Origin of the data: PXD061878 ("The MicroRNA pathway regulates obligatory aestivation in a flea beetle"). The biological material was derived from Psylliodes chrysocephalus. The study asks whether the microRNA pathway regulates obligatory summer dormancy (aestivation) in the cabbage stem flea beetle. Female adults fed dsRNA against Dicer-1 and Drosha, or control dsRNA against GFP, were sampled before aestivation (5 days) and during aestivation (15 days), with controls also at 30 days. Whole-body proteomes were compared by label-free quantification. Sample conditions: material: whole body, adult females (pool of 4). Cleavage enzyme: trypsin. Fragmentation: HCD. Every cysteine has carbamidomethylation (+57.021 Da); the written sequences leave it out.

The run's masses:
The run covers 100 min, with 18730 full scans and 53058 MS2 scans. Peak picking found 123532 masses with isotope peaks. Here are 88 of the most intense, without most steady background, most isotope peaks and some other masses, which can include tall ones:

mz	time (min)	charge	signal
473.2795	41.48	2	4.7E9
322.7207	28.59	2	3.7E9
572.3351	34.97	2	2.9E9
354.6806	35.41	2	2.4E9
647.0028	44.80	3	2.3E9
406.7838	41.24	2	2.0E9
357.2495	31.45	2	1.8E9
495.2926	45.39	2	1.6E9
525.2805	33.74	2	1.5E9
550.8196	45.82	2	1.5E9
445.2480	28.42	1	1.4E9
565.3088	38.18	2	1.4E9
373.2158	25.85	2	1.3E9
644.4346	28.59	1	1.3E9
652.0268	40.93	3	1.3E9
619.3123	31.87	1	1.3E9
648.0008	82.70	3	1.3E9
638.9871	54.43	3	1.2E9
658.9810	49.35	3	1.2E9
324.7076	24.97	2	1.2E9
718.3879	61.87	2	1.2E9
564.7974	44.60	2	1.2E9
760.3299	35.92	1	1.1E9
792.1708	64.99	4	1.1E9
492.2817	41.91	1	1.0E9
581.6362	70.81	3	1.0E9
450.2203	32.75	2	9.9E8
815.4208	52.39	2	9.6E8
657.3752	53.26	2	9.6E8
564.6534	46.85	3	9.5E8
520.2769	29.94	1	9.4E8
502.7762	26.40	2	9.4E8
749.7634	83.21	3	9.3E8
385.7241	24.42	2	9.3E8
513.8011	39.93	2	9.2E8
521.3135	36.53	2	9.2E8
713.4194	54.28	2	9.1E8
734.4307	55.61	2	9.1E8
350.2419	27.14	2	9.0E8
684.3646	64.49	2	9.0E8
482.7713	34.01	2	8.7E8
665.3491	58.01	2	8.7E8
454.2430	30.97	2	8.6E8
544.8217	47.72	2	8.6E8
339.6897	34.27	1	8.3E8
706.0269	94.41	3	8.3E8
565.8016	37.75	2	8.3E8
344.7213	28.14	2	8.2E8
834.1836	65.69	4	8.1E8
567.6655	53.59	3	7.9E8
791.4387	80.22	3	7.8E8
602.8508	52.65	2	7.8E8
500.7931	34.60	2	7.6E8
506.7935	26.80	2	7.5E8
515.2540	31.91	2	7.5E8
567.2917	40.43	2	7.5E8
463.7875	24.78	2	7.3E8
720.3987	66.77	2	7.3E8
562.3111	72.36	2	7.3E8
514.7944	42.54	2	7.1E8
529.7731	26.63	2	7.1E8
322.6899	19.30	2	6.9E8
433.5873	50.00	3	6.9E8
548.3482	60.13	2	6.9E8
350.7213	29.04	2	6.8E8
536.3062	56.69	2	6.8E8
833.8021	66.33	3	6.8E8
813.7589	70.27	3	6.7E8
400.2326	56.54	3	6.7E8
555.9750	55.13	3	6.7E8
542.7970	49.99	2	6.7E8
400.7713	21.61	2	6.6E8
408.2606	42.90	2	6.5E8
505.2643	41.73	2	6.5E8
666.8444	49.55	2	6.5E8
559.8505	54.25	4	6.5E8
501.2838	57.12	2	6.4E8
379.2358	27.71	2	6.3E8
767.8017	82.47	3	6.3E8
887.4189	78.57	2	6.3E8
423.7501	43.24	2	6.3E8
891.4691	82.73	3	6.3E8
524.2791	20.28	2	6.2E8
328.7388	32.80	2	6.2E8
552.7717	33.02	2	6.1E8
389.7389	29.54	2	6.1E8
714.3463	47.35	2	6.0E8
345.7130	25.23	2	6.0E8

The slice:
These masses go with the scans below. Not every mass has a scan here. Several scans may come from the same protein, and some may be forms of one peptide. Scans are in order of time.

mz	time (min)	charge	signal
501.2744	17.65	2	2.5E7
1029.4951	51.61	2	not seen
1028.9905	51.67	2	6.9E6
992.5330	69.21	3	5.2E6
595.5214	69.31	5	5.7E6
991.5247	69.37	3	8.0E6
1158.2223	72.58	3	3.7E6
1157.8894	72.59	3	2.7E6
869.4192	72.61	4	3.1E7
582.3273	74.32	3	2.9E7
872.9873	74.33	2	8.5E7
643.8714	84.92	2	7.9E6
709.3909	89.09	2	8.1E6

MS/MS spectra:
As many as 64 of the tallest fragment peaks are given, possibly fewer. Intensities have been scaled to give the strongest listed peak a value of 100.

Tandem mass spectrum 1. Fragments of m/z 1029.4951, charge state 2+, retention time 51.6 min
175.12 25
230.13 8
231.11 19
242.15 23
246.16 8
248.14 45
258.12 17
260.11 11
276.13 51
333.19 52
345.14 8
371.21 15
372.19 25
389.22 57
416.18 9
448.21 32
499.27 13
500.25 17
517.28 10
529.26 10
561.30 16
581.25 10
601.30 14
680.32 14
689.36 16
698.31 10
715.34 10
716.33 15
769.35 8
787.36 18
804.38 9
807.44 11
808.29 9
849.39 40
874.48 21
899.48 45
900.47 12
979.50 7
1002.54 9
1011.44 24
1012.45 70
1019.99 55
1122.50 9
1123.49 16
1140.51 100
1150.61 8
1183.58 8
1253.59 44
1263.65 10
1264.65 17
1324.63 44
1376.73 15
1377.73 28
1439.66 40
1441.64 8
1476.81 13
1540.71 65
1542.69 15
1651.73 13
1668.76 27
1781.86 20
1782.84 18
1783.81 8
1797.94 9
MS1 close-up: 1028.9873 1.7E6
Peaks accounted for: 175.12 [y1+ +R] | 246.16 [y2+ +A] | 333.19 [y3+ +S] | 448.21 [y4+ +D] | 561.30 [y5+ +I] | 689.36 [y6+ +Q] | 849.39 [y7+ +C] | 1012.45 [y8+ +Y] | 1140.51 [y9+ +Q] | 1253.59 [y10+ +I] | 1324.63 [y11+ +A] | 1439.66 [y12+ +D] | 1540.71 [y13+ +T] | 1668.76 [y14+ +Q] | 276.13 [b2+ +QF] | 389.22 [b3+ +L] | 517.28 [b4+ +Q] | 804.38 [b7+ +TDA] | 1122.50 [y9-H2O+] | 1123.49 [y9-NH3+] | 1651.73 [y14-NH3+] | 258.12 [b2-H2O+] | 371.21 [b3-H2O+] | 372.19 [b3-NH3+] | 499.27 [b4-H2O+] | 500.25 [b4-NH3+] | 601.30 [b5-NH3+] | 715.34 [b6-H2O+] | 716.33 [b6-NH3+] | 787.36 [b7-NH3+] | 248.14 [a2+] | 1019.99 [precursor-H2O++] | 242.15 [internal-LQ] | 345.14 [internal-QTD] | 416.18 [internal-QTDA]
Top candidate: QFLQTDAIQYCQIDSAR picked at isotope +1
Chance of being right: 0.99
Source protein: Mitochondrial enolase superfamily member 1 (PSYICH_LOCUS1405, A0A9P0G2T3)

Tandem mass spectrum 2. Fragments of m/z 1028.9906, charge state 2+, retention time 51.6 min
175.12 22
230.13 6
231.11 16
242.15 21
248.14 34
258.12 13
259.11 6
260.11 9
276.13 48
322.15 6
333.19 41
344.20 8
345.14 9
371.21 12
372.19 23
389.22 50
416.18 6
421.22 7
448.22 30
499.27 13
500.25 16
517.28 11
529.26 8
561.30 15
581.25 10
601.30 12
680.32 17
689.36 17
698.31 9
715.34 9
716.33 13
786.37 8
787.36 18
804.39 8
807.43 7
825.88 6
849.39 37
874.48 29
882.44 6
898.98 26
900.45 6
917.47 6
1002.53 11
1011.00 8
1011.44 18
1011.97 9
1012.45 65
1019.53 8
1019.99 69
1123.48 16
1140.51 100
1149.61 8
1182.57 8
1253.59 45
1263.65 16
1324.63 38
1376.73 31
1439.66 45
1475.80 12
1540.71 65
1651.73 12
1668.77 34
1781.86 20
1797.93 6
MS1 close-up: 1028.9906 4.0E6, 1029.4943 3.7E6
Peaks accounted for: 175.12 [y1+ +R] | 333.19 [y3+ +SA] | 448.22 [y4+ +D] | 561.30 [y5+ +I] | 689.36 [y6+ +Q] | 849.39 [y7+ +C] | 1012.45 [y8+ +Y] | 1140.51 [y9+ +Q] | 1253.59 [y10+ +I] | 1324.63 [y11+ +A] | 1439.66 [y12+ +D] | 1540.71 [y13+ +T] | 1668.77 [y14+ +Q] | 1781.86 [y15+ +L] | 276.13 [b2+ +QF] | 389.22 [b3+ +L] | 517.28 [b4+ +Q] | 804.39 [b7+ +TDA] | 917.47 [b8+ +I] | 1123.48 [y9-NH3+] | 1651.73 [y14-NH3+] | 825.88 [y14-H2O++] | 258.12 [b2-H2O+] | 259.11 [b2-NH3+] | 371.21 [b3-H2O+] | 372.19 [b3-NH3+] | 499.27 [b4-H2O+] | 500.25 [b4-NH3+] | 601.30 [b5-NH3+] | 715.34 [b6-H2O+] | 716.33 [b6-NH3+] | 786.37 [b7-H2O+] | 787.36 [b7-NH3+] | 900.45 [b8-NH3+] | 248.14 [a2+] | 1019.99 [precursor-H2O++] | 242.15 [internal-LQ] | 345.14 [internal-QTD] | 416.18 [internal-QTDA]
Top candidate: QFLQTDAIQYCQIDSAR
Chance of being right: 0.99
Source protein: Mitochondrial enolase superfamily member 1 (PSYICH_LOCUS1405, A0A9P0G2T3)

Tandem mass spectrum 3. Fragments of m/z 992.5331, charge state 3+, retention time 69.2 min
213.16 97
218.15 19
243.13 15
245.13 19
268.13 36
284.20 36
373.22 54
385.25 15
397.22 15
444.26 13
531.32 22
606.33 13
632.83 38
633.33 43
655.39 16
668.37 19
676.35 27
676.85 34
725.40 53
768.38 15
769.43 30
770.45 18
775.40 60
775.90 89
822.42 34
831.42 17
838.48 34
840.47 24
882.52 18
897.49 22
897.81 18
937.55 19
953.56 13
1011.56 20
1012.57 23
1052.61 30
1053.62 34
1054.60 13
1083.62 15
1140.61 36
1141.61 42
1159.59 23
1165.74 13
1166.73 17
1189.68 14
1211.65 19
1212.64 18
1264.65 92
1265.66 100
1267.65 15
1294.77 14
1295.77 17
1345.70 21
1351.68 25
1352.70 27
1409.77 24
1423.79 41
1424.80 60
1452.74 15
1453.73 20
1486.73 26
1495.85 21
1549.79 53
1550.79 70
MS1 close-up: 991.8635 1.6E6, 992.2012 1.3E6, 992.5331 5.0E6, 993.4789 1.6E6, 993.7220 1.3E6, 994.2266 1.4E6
Peaks accounted for: 218.15 [y2+ +AK] | 531.32 [y5+ +AEI] | 668.37 [y6+ +H] | 725.40 [y7+ +G] | 838.48 [y8+ +L] | 937.55 [y9+ +V] | 1264.65 [y12+ +PDD] | 632.83 [y12++] | 1351.68 [y13+ +S] | 676.35 [y13++] | 1452.74 [y14+ +T] | 1549.79 [y15+ +P] | 775.40 [y15++] | 213.16 [b2+ +VL] | 284.20 [b3+ +A] | 1294.77 [b11+] | 1423.79 [b12+ +E] | 831.42 [y16-NH3++] | 1212.64 [b22-H2O++] | 373.22 [internal-PFK] | 397.22 [internal-PLW] | 444.26 [internal-APFK] | 633.33 [y12++ iso1] | 676.85 [y13++ iso1] | 775.90 [y15++ iso1] | 1265.66 [y12+ iso1] | 1295.77 [b11+ iso1] | 1352.70 [y13+ iso1] | 1424.80 [b12+ iso1] | 1453.73 [y14+ iso1] | 1550.79 [y15+ iso1]
Top candidate: VLAPFKPLWIEEPTSPDDVLGHAEIAK picked at isotope +3
Chance of being right: 0.99
Source protein: Mitochondrial enolase superfamily member 1 (PSYICH_LOCUS1405, A0A9P0G2T3)

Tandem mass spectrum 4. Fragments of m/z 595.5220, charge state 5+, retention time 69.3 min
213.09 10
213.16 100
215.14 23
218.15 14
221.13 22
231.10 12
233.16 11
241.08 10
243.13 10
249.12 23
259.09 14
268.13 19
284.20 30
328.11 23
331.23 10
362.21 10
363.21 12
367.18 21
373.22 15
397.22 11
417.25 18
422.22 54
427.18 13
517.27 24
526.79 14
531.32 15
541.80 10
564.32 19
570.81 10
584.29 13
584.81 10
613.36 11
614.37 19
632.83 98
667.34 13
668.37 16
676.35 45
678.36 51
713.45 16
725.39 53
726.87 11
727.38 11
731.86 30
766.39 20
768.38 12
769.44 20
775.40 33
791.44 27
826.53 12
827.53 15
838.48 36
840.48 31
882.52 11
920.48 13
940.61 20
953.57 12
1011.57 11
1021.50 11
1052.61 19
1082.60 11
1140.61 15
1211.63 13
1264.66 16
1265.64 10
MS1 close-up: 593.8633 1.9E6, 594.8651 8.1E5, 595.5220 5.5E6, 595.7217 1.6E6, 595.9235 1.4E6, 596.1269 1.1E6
Peaks accounted for: 218.15 [y2+ +AK] | 331.23 [y3+ +I] | 531.32 [y5+ +AE] | 668.37 [y6+ +H] | 725.39 [y7+ +G] | 838.48 [y8+ +L] | 526.79 [y10++ +DV] | 1264.66 [y12+ +PD] | 632.83 [y12++] | 422.22 [y12+++] | 676.35 [y13++ +S] | 726.87 [y14++ +T] | 775.40 [y15++ +P] | 517.27 [y15+++] | 213.16 [b2+ +VL] | 284.20 [b3+ +A] | 667.34 [y13-H2O++] | 766.39 [y15-H2O++] | 213.09 [internal-PD] | 215.14 [internal-IE-CO] | 231.10 [internal-EE-CO] | 241.08 [internal-EE-H2O] | 243.13 [internal-IE] | 259.09 [internal-EE] | 328.11 [internal-PDD] | 373.22 [internal-PFK] | 397.22 [internal-PLW] | 427.18 [internal-PDDV] | 769.44 [internal-PFKPLW] | 727.38 [y14++ iso1]
Top candidate: VLAPFKPLWIEEPTSPDDVLGHAEIAK picked at isotope +1
Chance of being right: 0.99
Source protein: Mitochondrial enolase superfamily member 1 (PSYICH_LOCUS1405, A0A9P0G2T3)

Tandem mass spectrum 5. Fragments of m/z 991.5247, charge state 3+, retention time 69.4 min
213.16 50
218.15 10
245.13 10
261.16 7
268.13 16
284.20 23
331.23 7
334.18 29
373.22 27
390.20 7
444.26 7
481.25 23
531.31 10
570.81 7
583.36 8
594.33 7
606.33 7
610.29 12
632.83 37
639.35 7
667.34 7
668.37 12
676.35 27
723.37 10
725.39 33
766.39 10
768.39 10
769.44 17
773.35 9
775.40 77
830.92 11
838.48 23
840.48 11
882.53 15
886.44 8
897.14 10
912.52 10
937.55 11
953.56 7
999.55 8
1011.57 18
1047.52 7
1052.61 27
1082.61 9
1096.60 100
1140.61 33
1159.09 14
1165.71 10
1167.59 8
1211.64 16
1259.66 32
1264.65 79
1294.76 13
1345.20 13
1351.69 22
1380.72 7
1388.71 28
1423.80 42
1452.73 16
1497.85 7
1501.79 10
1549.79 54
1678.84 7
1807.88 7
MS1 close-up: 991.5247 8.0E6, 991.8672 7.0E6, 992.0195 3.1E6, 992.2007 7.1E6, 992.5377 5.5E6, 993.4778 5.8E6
Peaks accounted for: 218.15 [y2+ +AK] | 331.23 [y3+ +I] | 531.31 [y5+ +AE] | 668.37 [y6+ +H] | 725.39 [y7+ +G] | 838.48 [y8+ +L] | 937.55 [y9+ +V] | 1264.65 [y12+ +PDD] | 632.83 [y12++] | 1351.69 [y13+ +S] | 676.35 [y13++] | 1452.73 [y14+ +T] | 1549.79 [y15+ +P] | 775.40 [y15++] | 1678.84 [y16+ +E] | 1807.88 [y17+ +E] | 1159.09 [y21++] | 1345.20 [y24++ +PFK] | 1380.72 [y25++ +A] | 213.16 [b2+ +VL] | 284.20 [b3+ +A] | 1165.71 [b10+] | 583.36 [b10++] | 1294.76 [b11+ +E] | 1423.80 [b12+ +E] | 667.34 [y13-H2O++] | 766.39 [y15-H2O++] | 830.92 [y16-H2O++] | 245.13 [internal-PF] | 373.22 [internal-PFK] | 444.26 [internal-APFK] | 639.35 [internal-PLWIE] | 769.44 [internal-PFKPLW]
Top candidate: VLAPFKPLWIEEPTSPDDVLGHAEIAK
Chance of being right: 0.90
Source protein: Mitochondrial enolase superfamily member 1 (PSYICH_LOCUS1405, A0A9P0G2T3)

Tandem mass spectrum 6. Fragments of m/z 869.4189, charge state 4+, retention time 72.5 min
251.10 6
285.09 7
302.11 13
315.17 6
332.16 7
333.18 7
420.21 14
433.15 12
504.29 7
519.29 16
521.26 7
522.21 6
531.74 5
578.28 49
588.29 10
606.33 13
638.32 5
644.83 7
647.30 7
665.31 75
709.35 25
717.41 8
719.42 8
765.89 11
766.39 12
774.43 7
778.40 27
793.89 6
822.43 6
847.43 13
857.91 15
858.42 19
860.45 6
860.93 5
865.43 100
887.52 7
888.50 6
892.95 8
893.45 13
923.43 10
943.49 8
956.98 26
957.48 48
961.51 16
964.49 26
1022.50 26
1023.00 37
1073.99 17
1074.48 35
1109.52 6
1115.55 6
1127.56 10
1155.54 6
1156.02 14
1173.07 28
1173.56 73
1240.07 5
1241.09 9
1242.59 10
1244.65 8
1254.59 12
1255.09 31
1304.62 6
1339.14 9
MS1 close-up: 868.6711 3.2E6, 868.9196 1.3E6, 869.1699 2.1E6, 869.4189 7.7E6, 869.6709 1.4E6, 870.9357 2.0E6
Peaks accounted for: 333.18 [y3+ +EGK] | 420.21 [y4+ +S] | 521.26 [y5+ +T] | 578.28 [y6+ +G] | 665.31 [y7+ +S] | 778.40 [y8+ +L] | 865.43 [y9+ +S] | 964.49 [y10+ +V] | 1127.56 [y11+ +Y] | 1242.59 [y12+ +D] | 504.29 [b5+] | 717.41 [b8+ +GGV] | 774.43 [b9+ +G] | 887.52 [b10+ +L] | 892.95 [b17++] | 956.98 [b18++ +Q] | 638.32 [b18+++] | 1022.50 [b19++ +M] | 1115.55 [b20++ +W] | 1254.59 [b22++ +DY] | 315.17 [y3-H2O+] | 647.30 [y7-H2O+] | 847.43 [y9-H2O+] | 1339.14 [b24-NH3++] | 302.11 [internal-WD] | 433.15 [internal-MWD] | 893.45 [b17++ iso1] | 957.48 [b18++ iso1] | 1023.00 [b19++ iso1] | 1255.09 [b22++ iso1]
Top candidate: VVPHAGGVGLCEMVQHLQMWDYVSLSGTSEGK picked at isotope +3
Chance of being right: 0.95
Source protein: Mitochondrial enolase superfamily member 1 (PSYICH_LOCUS1405, A0A9P0G2T3)

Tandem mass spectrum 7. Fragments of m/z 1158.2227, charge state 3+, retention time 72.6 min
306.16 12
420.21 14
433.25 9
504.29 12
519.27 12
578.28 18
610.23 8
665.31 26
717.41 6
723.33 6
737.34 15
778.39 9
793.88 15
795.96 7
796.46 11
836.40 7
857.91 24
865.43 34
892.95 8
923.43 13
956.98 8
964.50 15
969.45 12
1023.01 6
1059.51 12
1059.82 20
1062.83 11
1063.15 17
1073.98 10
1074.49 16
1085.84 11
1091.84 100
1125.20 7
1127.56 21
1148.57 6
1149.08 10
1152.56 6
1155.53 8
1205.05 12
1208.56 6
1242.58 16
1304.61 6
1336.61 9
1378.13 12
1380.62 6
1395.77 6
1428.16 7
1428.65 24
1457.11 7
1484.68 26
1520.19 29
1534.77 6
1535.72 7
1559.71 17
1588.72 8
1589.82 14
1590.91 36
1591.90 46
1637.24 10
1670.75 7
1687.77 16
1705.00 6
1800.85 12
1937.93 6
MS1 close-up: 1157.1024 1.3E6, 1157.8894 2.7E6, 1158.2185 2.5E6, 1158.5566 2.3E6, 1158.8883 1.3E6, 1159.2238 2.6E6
Peaks accounted for: 420.21 [y4+] | 578.28 [y6+ +GT] | 665.31 [y7+ +S] | 778.39 [y8+ +L] | 865.43 [y9+ +S] | 964.50 [y10+ +V] | 1127.56 [y11+ +Y] | 1242.58 [y12+ +D] | 1428.65 [y13+ +W] | 1559.71 [y14+ +M] | 1687.77 [y15+ +Q] | 1800.85 [y16+ +L] | 1937.93 [y17+ +H] | 969.45 [y17++] | 1378.13 [y24++] | 1484.68 [y27++ +GGV] | 1520.19 [y28++ +A] | 1588.72 [y29++ +H] | 1637.24 [y30++ +P] | 1091.84 [y30+++] | 433.25 [b4+] | 504.29 [b5+ +A] | 717.41 [b8+ +GGV] | 1534.77 [b15+] | 836.40 [b16++ +H] | 892.95 [b17++ +L] | 956.98 [b18++ +Q] | 1670.75 [y15-NH3+] | 306.16 [internal-PHA] | 519.27 [internal-PHAGGV]
Top candidate: VVPHAGGVGLCEMVQHLQMWDYVSLSGTSEGK picked at isotope +1
Chance of being right: 0.99
Source protein: Mitochondrial enolase superfamily member 1 (PSYICH_LOCUS1405, A0A9P0G2T3)

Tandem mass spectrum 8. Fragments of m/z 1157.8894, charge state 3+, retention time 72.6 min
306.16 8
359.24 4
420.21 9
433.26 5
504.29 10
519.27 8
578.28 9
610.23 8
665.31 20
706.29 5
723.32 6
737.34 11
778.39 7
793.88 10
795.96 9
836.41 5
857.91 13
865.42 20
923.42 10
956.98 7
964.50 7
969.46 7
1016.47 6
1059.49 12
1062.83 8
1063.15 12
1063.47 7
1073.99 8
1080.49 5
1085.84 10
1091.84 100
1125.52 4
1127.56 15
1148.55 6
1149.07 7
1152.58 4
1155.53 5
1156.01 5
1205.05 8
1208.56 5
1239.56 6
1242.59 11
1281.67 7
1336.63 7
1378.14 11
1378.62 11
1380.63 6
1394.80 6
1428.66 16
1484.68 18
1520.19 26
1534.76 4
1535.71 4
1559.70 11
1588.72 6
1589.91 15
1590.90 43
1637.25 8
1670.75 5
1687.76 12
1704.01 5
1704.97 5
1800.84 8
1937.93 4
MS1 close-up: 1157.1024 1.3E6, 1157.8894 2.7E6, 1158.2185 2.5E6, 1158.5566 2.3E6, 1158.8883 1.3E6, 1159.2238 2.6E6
Peaks accounted for: 420.21 [y4+] | 578.28 [y6+ +GT] | 665.31 [y7+ +S] | 778.39 [y8+ +L] | 865.42 [y9+ +S] | 964.50 [y10+ +V] | 1127.56 [y11+ +Y] | 1242.59 [y12+ +D] | 1428.66 [y13+ +W] | 1559.70 [y14+ +M] | 1687.76 [y15+ +Q] | 1800.84 [y16+ +L] | 1937.93 [y17+ +H] | 969.46 [y17++] | 1148.55 [y20++ +MVQ] | 1378.14 [y24++] | 1484.68 [y27++ +GGV] | 1520.19 [y28++ +A] | 1588.72 [y29++ +H] | 1059.49 [y29+++] | 1637.25 [y30++ +P] | 1091.84 [y30+++] | 433.26 [b4+] | 504.29 [b5+ +A] | 1534.76 [b15+] | 836.41 [b16++ +H] | 956.98 [b18++ +LQ] | 1670.75 [y15-NH3+] | 306.16 [internal-PHA] | 519.27 [internal-PHAGGV]
Top candidate: VVPHAGGVGLCEMVQHLQMWDYVSLSGTSEGK
Chance of being right: 0.99
Source protein: Mitochondrial enolase superfamily member 1 (PSYICH_LOCUS1405, A0A9P0G2T3)

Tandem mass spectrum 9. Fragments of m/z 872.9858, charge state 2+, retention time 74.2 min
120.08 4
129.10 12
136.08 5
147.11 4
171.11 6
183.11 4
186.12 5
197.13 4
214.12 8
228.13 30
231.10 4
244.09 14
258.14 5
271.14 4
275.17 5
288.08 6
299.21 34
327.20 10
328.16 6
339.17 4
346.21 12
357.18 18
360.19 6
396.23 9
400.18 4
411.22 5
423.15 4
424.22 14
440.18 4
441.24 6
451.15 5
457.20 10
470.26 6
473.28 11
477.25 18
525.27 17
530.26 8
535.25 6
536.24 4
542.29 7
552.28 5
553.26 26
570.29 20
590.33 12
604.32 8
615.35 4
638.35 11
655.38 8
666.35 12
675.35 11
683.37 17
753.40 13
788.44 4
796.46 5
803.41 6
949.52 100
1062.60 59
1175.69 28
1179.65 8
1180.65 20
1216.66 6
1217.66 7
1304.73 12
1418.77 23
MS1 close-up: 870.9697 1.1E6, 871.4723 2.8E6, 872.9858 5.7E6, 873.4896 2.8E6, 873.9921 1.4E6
Peaks accounted for: 147.11 [y1+ +K] | 275.17 [y2+ +Q] | 346.21 [y3+ +A] | 477.25 [y4+ +M] | 590.33 [y5+ +L] | 753.40 [y6+ +Y] | 949.52 [y8+ +PV] | 1062.60 [y9+ +L] | 1175.69 [y10+ +I] | 1304.73 [y11+ +E] | 1418.77 [y12+ +N] | 171.11 [b2+ +IG] | 228.13 [b3+ +G] | 327.20 [b4+ +V] | 441.24 [b5+ +N] | 570.29 [b6+ +E] | 683.37 [b7+ +I] | 796.46 [b8+ +L] | 129.10 [y1-H2O+] | 258.14 [y2-NH3+] | 424.22 [b5-NH3+] | 552.28 [b6-H2O+] | 553.26 [b6-NH3+] | 666.35 [b7-NH3+] | 299.21 [a4+] | 542.29 [a6+] | 655.38 [a7+] | 186.12 [internal-VN-CO] | 197.13 [internal-PV] | 214.12 [internal-VN] | 244.09 [internal-NE] | 271.14 [internal-GVN] | 328.16 [internal-GGVN] | 339.17 [internal-NEI-H2O] | 357.18 [internal-NEI] | 360.19 [internal-PVY] | 400.18 [internal-GVNE] | 470.26 [internal-NEIL] | 473.28 [internal-LPVY] | 604.32 [internal-PVYLM] | 675.35 [internal-PVYLMA] | 136.08 [imm Y]
Top candidate: IGGVNEILPVYLMAQK
Chance of being right: 0.99
Source protein: Mitochondrial enolase superfamily member 1 (PSYICH_LOCUS1405, A0A9P0G2T3)

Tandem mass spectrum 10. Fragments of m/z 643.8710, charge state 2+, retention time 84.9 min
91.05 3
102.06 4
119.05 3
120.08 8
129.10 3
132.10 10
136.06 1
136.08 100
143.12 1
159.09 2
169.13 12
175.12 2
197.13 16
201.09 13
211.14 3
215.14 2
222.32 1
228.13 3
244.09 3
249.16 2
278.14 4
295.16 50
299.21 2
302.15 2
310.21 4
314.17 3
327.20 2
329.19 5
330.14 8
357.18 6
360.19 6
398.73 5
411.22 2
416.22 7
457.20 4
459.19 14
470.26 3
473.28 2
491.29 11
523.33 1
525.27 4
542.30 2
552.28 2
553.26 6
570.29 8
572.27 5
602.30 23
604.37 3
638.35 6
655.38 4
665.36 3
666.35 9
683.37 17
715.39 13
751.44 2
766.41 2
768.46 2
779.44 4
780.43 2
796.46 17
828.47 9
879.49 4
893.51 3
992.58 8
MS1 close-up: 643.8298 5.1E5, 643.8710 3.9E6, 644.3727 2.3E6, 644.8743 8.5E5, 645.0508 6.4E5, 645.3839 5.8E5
Relative to scan 9, this peptide measures about 458.23 Da lighter. The peaks in common include that scan's b3+, b4+, b6+, b7+ and b8+. Moved by the same mass: that scan's y5+ to 132.10 (y1+ here), y6+ to 295.16 (y2+ here), y8+ to 491.29 (y4+ here), y9+ to 604.37 (y5+ here).
Peaks accounted for: 132.10 [y1+ +L] | 295.16 [y2+ +Y] | 491.29 [y4+ +PV] | 604.37 [y5+ +L] | 228.13 [b3+ +IGG] | 327.20 [b4+ +V] | 570.29 [b6+ +NE] | 683.37 [b7+ +I] | 796.46 [b8+ +L] | 893.51 [b9+ +P] | 992.58 [b10+ +V] | 473.28 [y4-H2O+] | 552.28 [b6-H2O+] | 553.26 [b6-NH3+] | 665.36 [b7-H2O+] | 666.35 [b7-NH3+] | 143.12 [a2+] | 299.21 [a4+] | 542.30 [a6+] | 655.38 [a7+] | 768.46 [a8+] | 169.13 [internal-PV-CO] | 197.13 [internal-PV] | 211.14 [internal-LP] | 244.09 [internal-NE] | 310.21 [internal-LPV] | 357.18 [internal-NEI] | 360.19 [internal-PVY] | 470.26 [internal-NEIL] | 102.06 [imm E] | 136.08 [imm Y]
Top candidate: IGGVNEILPVYL
Chance of being right: 0.99
Source protein: Mitochondrial enolase superfamily member 1 (PSYICH_LOCUS1405, A0A9P0G2T3)

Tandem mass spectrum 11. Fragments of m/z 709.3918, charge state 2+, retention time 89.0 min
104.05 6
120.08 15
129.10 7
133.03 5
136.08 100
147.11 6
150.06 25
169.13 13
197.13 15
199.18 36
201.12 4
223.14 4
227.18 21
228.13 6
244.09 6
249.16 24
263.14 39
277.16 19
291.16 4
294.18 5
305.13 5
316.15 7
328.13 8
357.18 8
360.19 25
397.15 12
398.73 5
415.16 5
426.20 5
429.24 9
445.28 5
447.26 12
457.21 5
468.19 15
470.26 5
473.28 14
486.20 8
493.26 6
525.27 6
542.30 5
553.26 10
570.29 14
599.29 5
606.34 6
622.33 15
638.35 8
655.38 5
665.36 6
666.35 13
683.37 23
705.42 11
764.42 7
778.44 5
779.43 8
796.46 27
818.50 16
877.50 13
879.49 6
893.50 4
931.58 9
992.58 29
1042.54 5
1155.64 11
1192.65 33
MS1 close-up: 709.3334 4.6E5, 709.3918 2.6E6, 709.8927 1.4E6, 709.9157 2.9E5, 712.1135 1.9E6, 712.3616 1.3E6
Compared with scan 10, this peptide measures about 131.04 Da heavier. Shared peaks include that scan's b3+, b6+, b7+, b8+, b9+ and b10+. Shifted by that mass: scan 10's y1+ to 263.14 (y2+ here), y2+ to 426.20 (y3+ here), y4+ to 622.33 (y5+ here).
Peaks accounted for: 150.06 [y1+ +M] | 263.14 [y2+ +L] | 426.20 [y3+ +Y] | 525.27 [y4+ +V] | 622.33 [y5+ +P] | 228.13 [b3+ +IGG] | 570.29 [b6+ +VNE] | 683.37 [b7+ +I] | 796.46 [b8+ +L] | 893.50 [b9+ +P] | 992.58 [b10+ +V] | 1155.64 [b11+ +Y] | 553.26 [b6-NH3+] | 665.36 [b7-H2O+] | 666.35 [b7-NH3+] | 778.44 [b8-H2O+] | 779.43 [b8-NH3+] | 655.38 [a7+] | 169.13 [internal-PV-CO] | 197.13 [internal-PV] | 199.18 [internal-IL-CO] | 227.18 [internal-IL] | 244.09 [internal-NE] | 249.16 [internal-YL-CO] | 277.16 [internal-YL] | 357.18 [internal-NEI] | 360.19 [internal-PVY] | 470.26 [internal-NEIL] | 473.28 [internal-LPVY] | 104.05 [imm M] | 136.08 [imm Y]
Top candidate: IGGVNEILPVYLM
Chance of being right: 0.99
Source protein: Mitochondrial enolase superfamily member 1 (PSYICH_LOCUS1405, A0A9P0G2T3)

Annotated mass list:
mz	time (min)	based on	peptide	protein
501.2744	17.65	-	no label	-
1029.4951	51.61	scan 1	QFLQTDAIQYCQIDSAR picked at isotope +1	Mitochondrial enolase superfamily member 1 (A0A9P0G2T3)
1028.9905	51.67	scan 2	QFLQTDAIQYCQIDSAR	Mitochondrial enolase superfamily member 1 (A0A9P0G2T3)
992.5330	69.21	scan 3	VLAPFKPLWIEEPTSPDDVLGHAEIAK picked at isotope +3	Mitochondrial enolase superfamily member 1 (A0A9P0G2T3)
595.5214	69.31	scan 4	VLAPFKPLWIEEPTSPDDVLGHAEIAK picked at isotope +1	Mitochondrial enolase superfamily member 1 (A0A9P0G2T3)
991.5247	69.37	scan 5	VLAPFKPLWIEEPTSPDDVLGHAEIAK	Mitochondrial enolase superfamily member 1 (A0A9P0G2T3)
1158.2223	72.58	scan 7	VVPHAGGVGLCEMVQHLQMWDYVSLSGTSEGK picked at isotope +1	Mitochondrial enolase superfamily member 1 (A0A9P0G2T3)
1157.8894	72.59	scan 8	VVPHAGGVGLCEMVQHLQMWDYVSLSGTSEGK	Mitochondrial enolase superfamily member 1 (A0A9P0G2T3)
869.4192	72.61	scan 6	VVPHAGGVGLCEMVQHLQMWDYVSLSGTSEGK picked at isotope +3	Mitochondrial enolase superfamily member 1 (A0A9P0G2T3)
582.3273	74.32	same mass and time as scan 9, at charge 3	IGGVNEILPVYLMAQK	Mitochondrial enolase superfamily member 1 (A0A9P0G2T3)
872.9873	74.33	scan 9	IGGVNEILPVYLMAQK	Mitochondrial enolase superfamily member 1 (A0A9P0G2T3)
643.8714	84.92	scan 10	IGGVNEILPVYL	Mitochondrial enolase superfamily member 1 (A0A9P0G2T3)
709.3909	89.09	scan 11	IGGVNEILPVYLM	Mitochondrial enolase superfamily member 1 (A0A9P0G2T3)

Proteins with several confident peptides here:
- Scans 1, 2, 3, 4, 5, 6, 7, 8, 9, 10 and 11: 6 peptides of Mitochondrial enolase superfamily member 1 (PSYICH_LOCUS1405, A0A9P0G2T3). These scans cover residues 366-392, 415-447 and 452-483 of its 551 residues.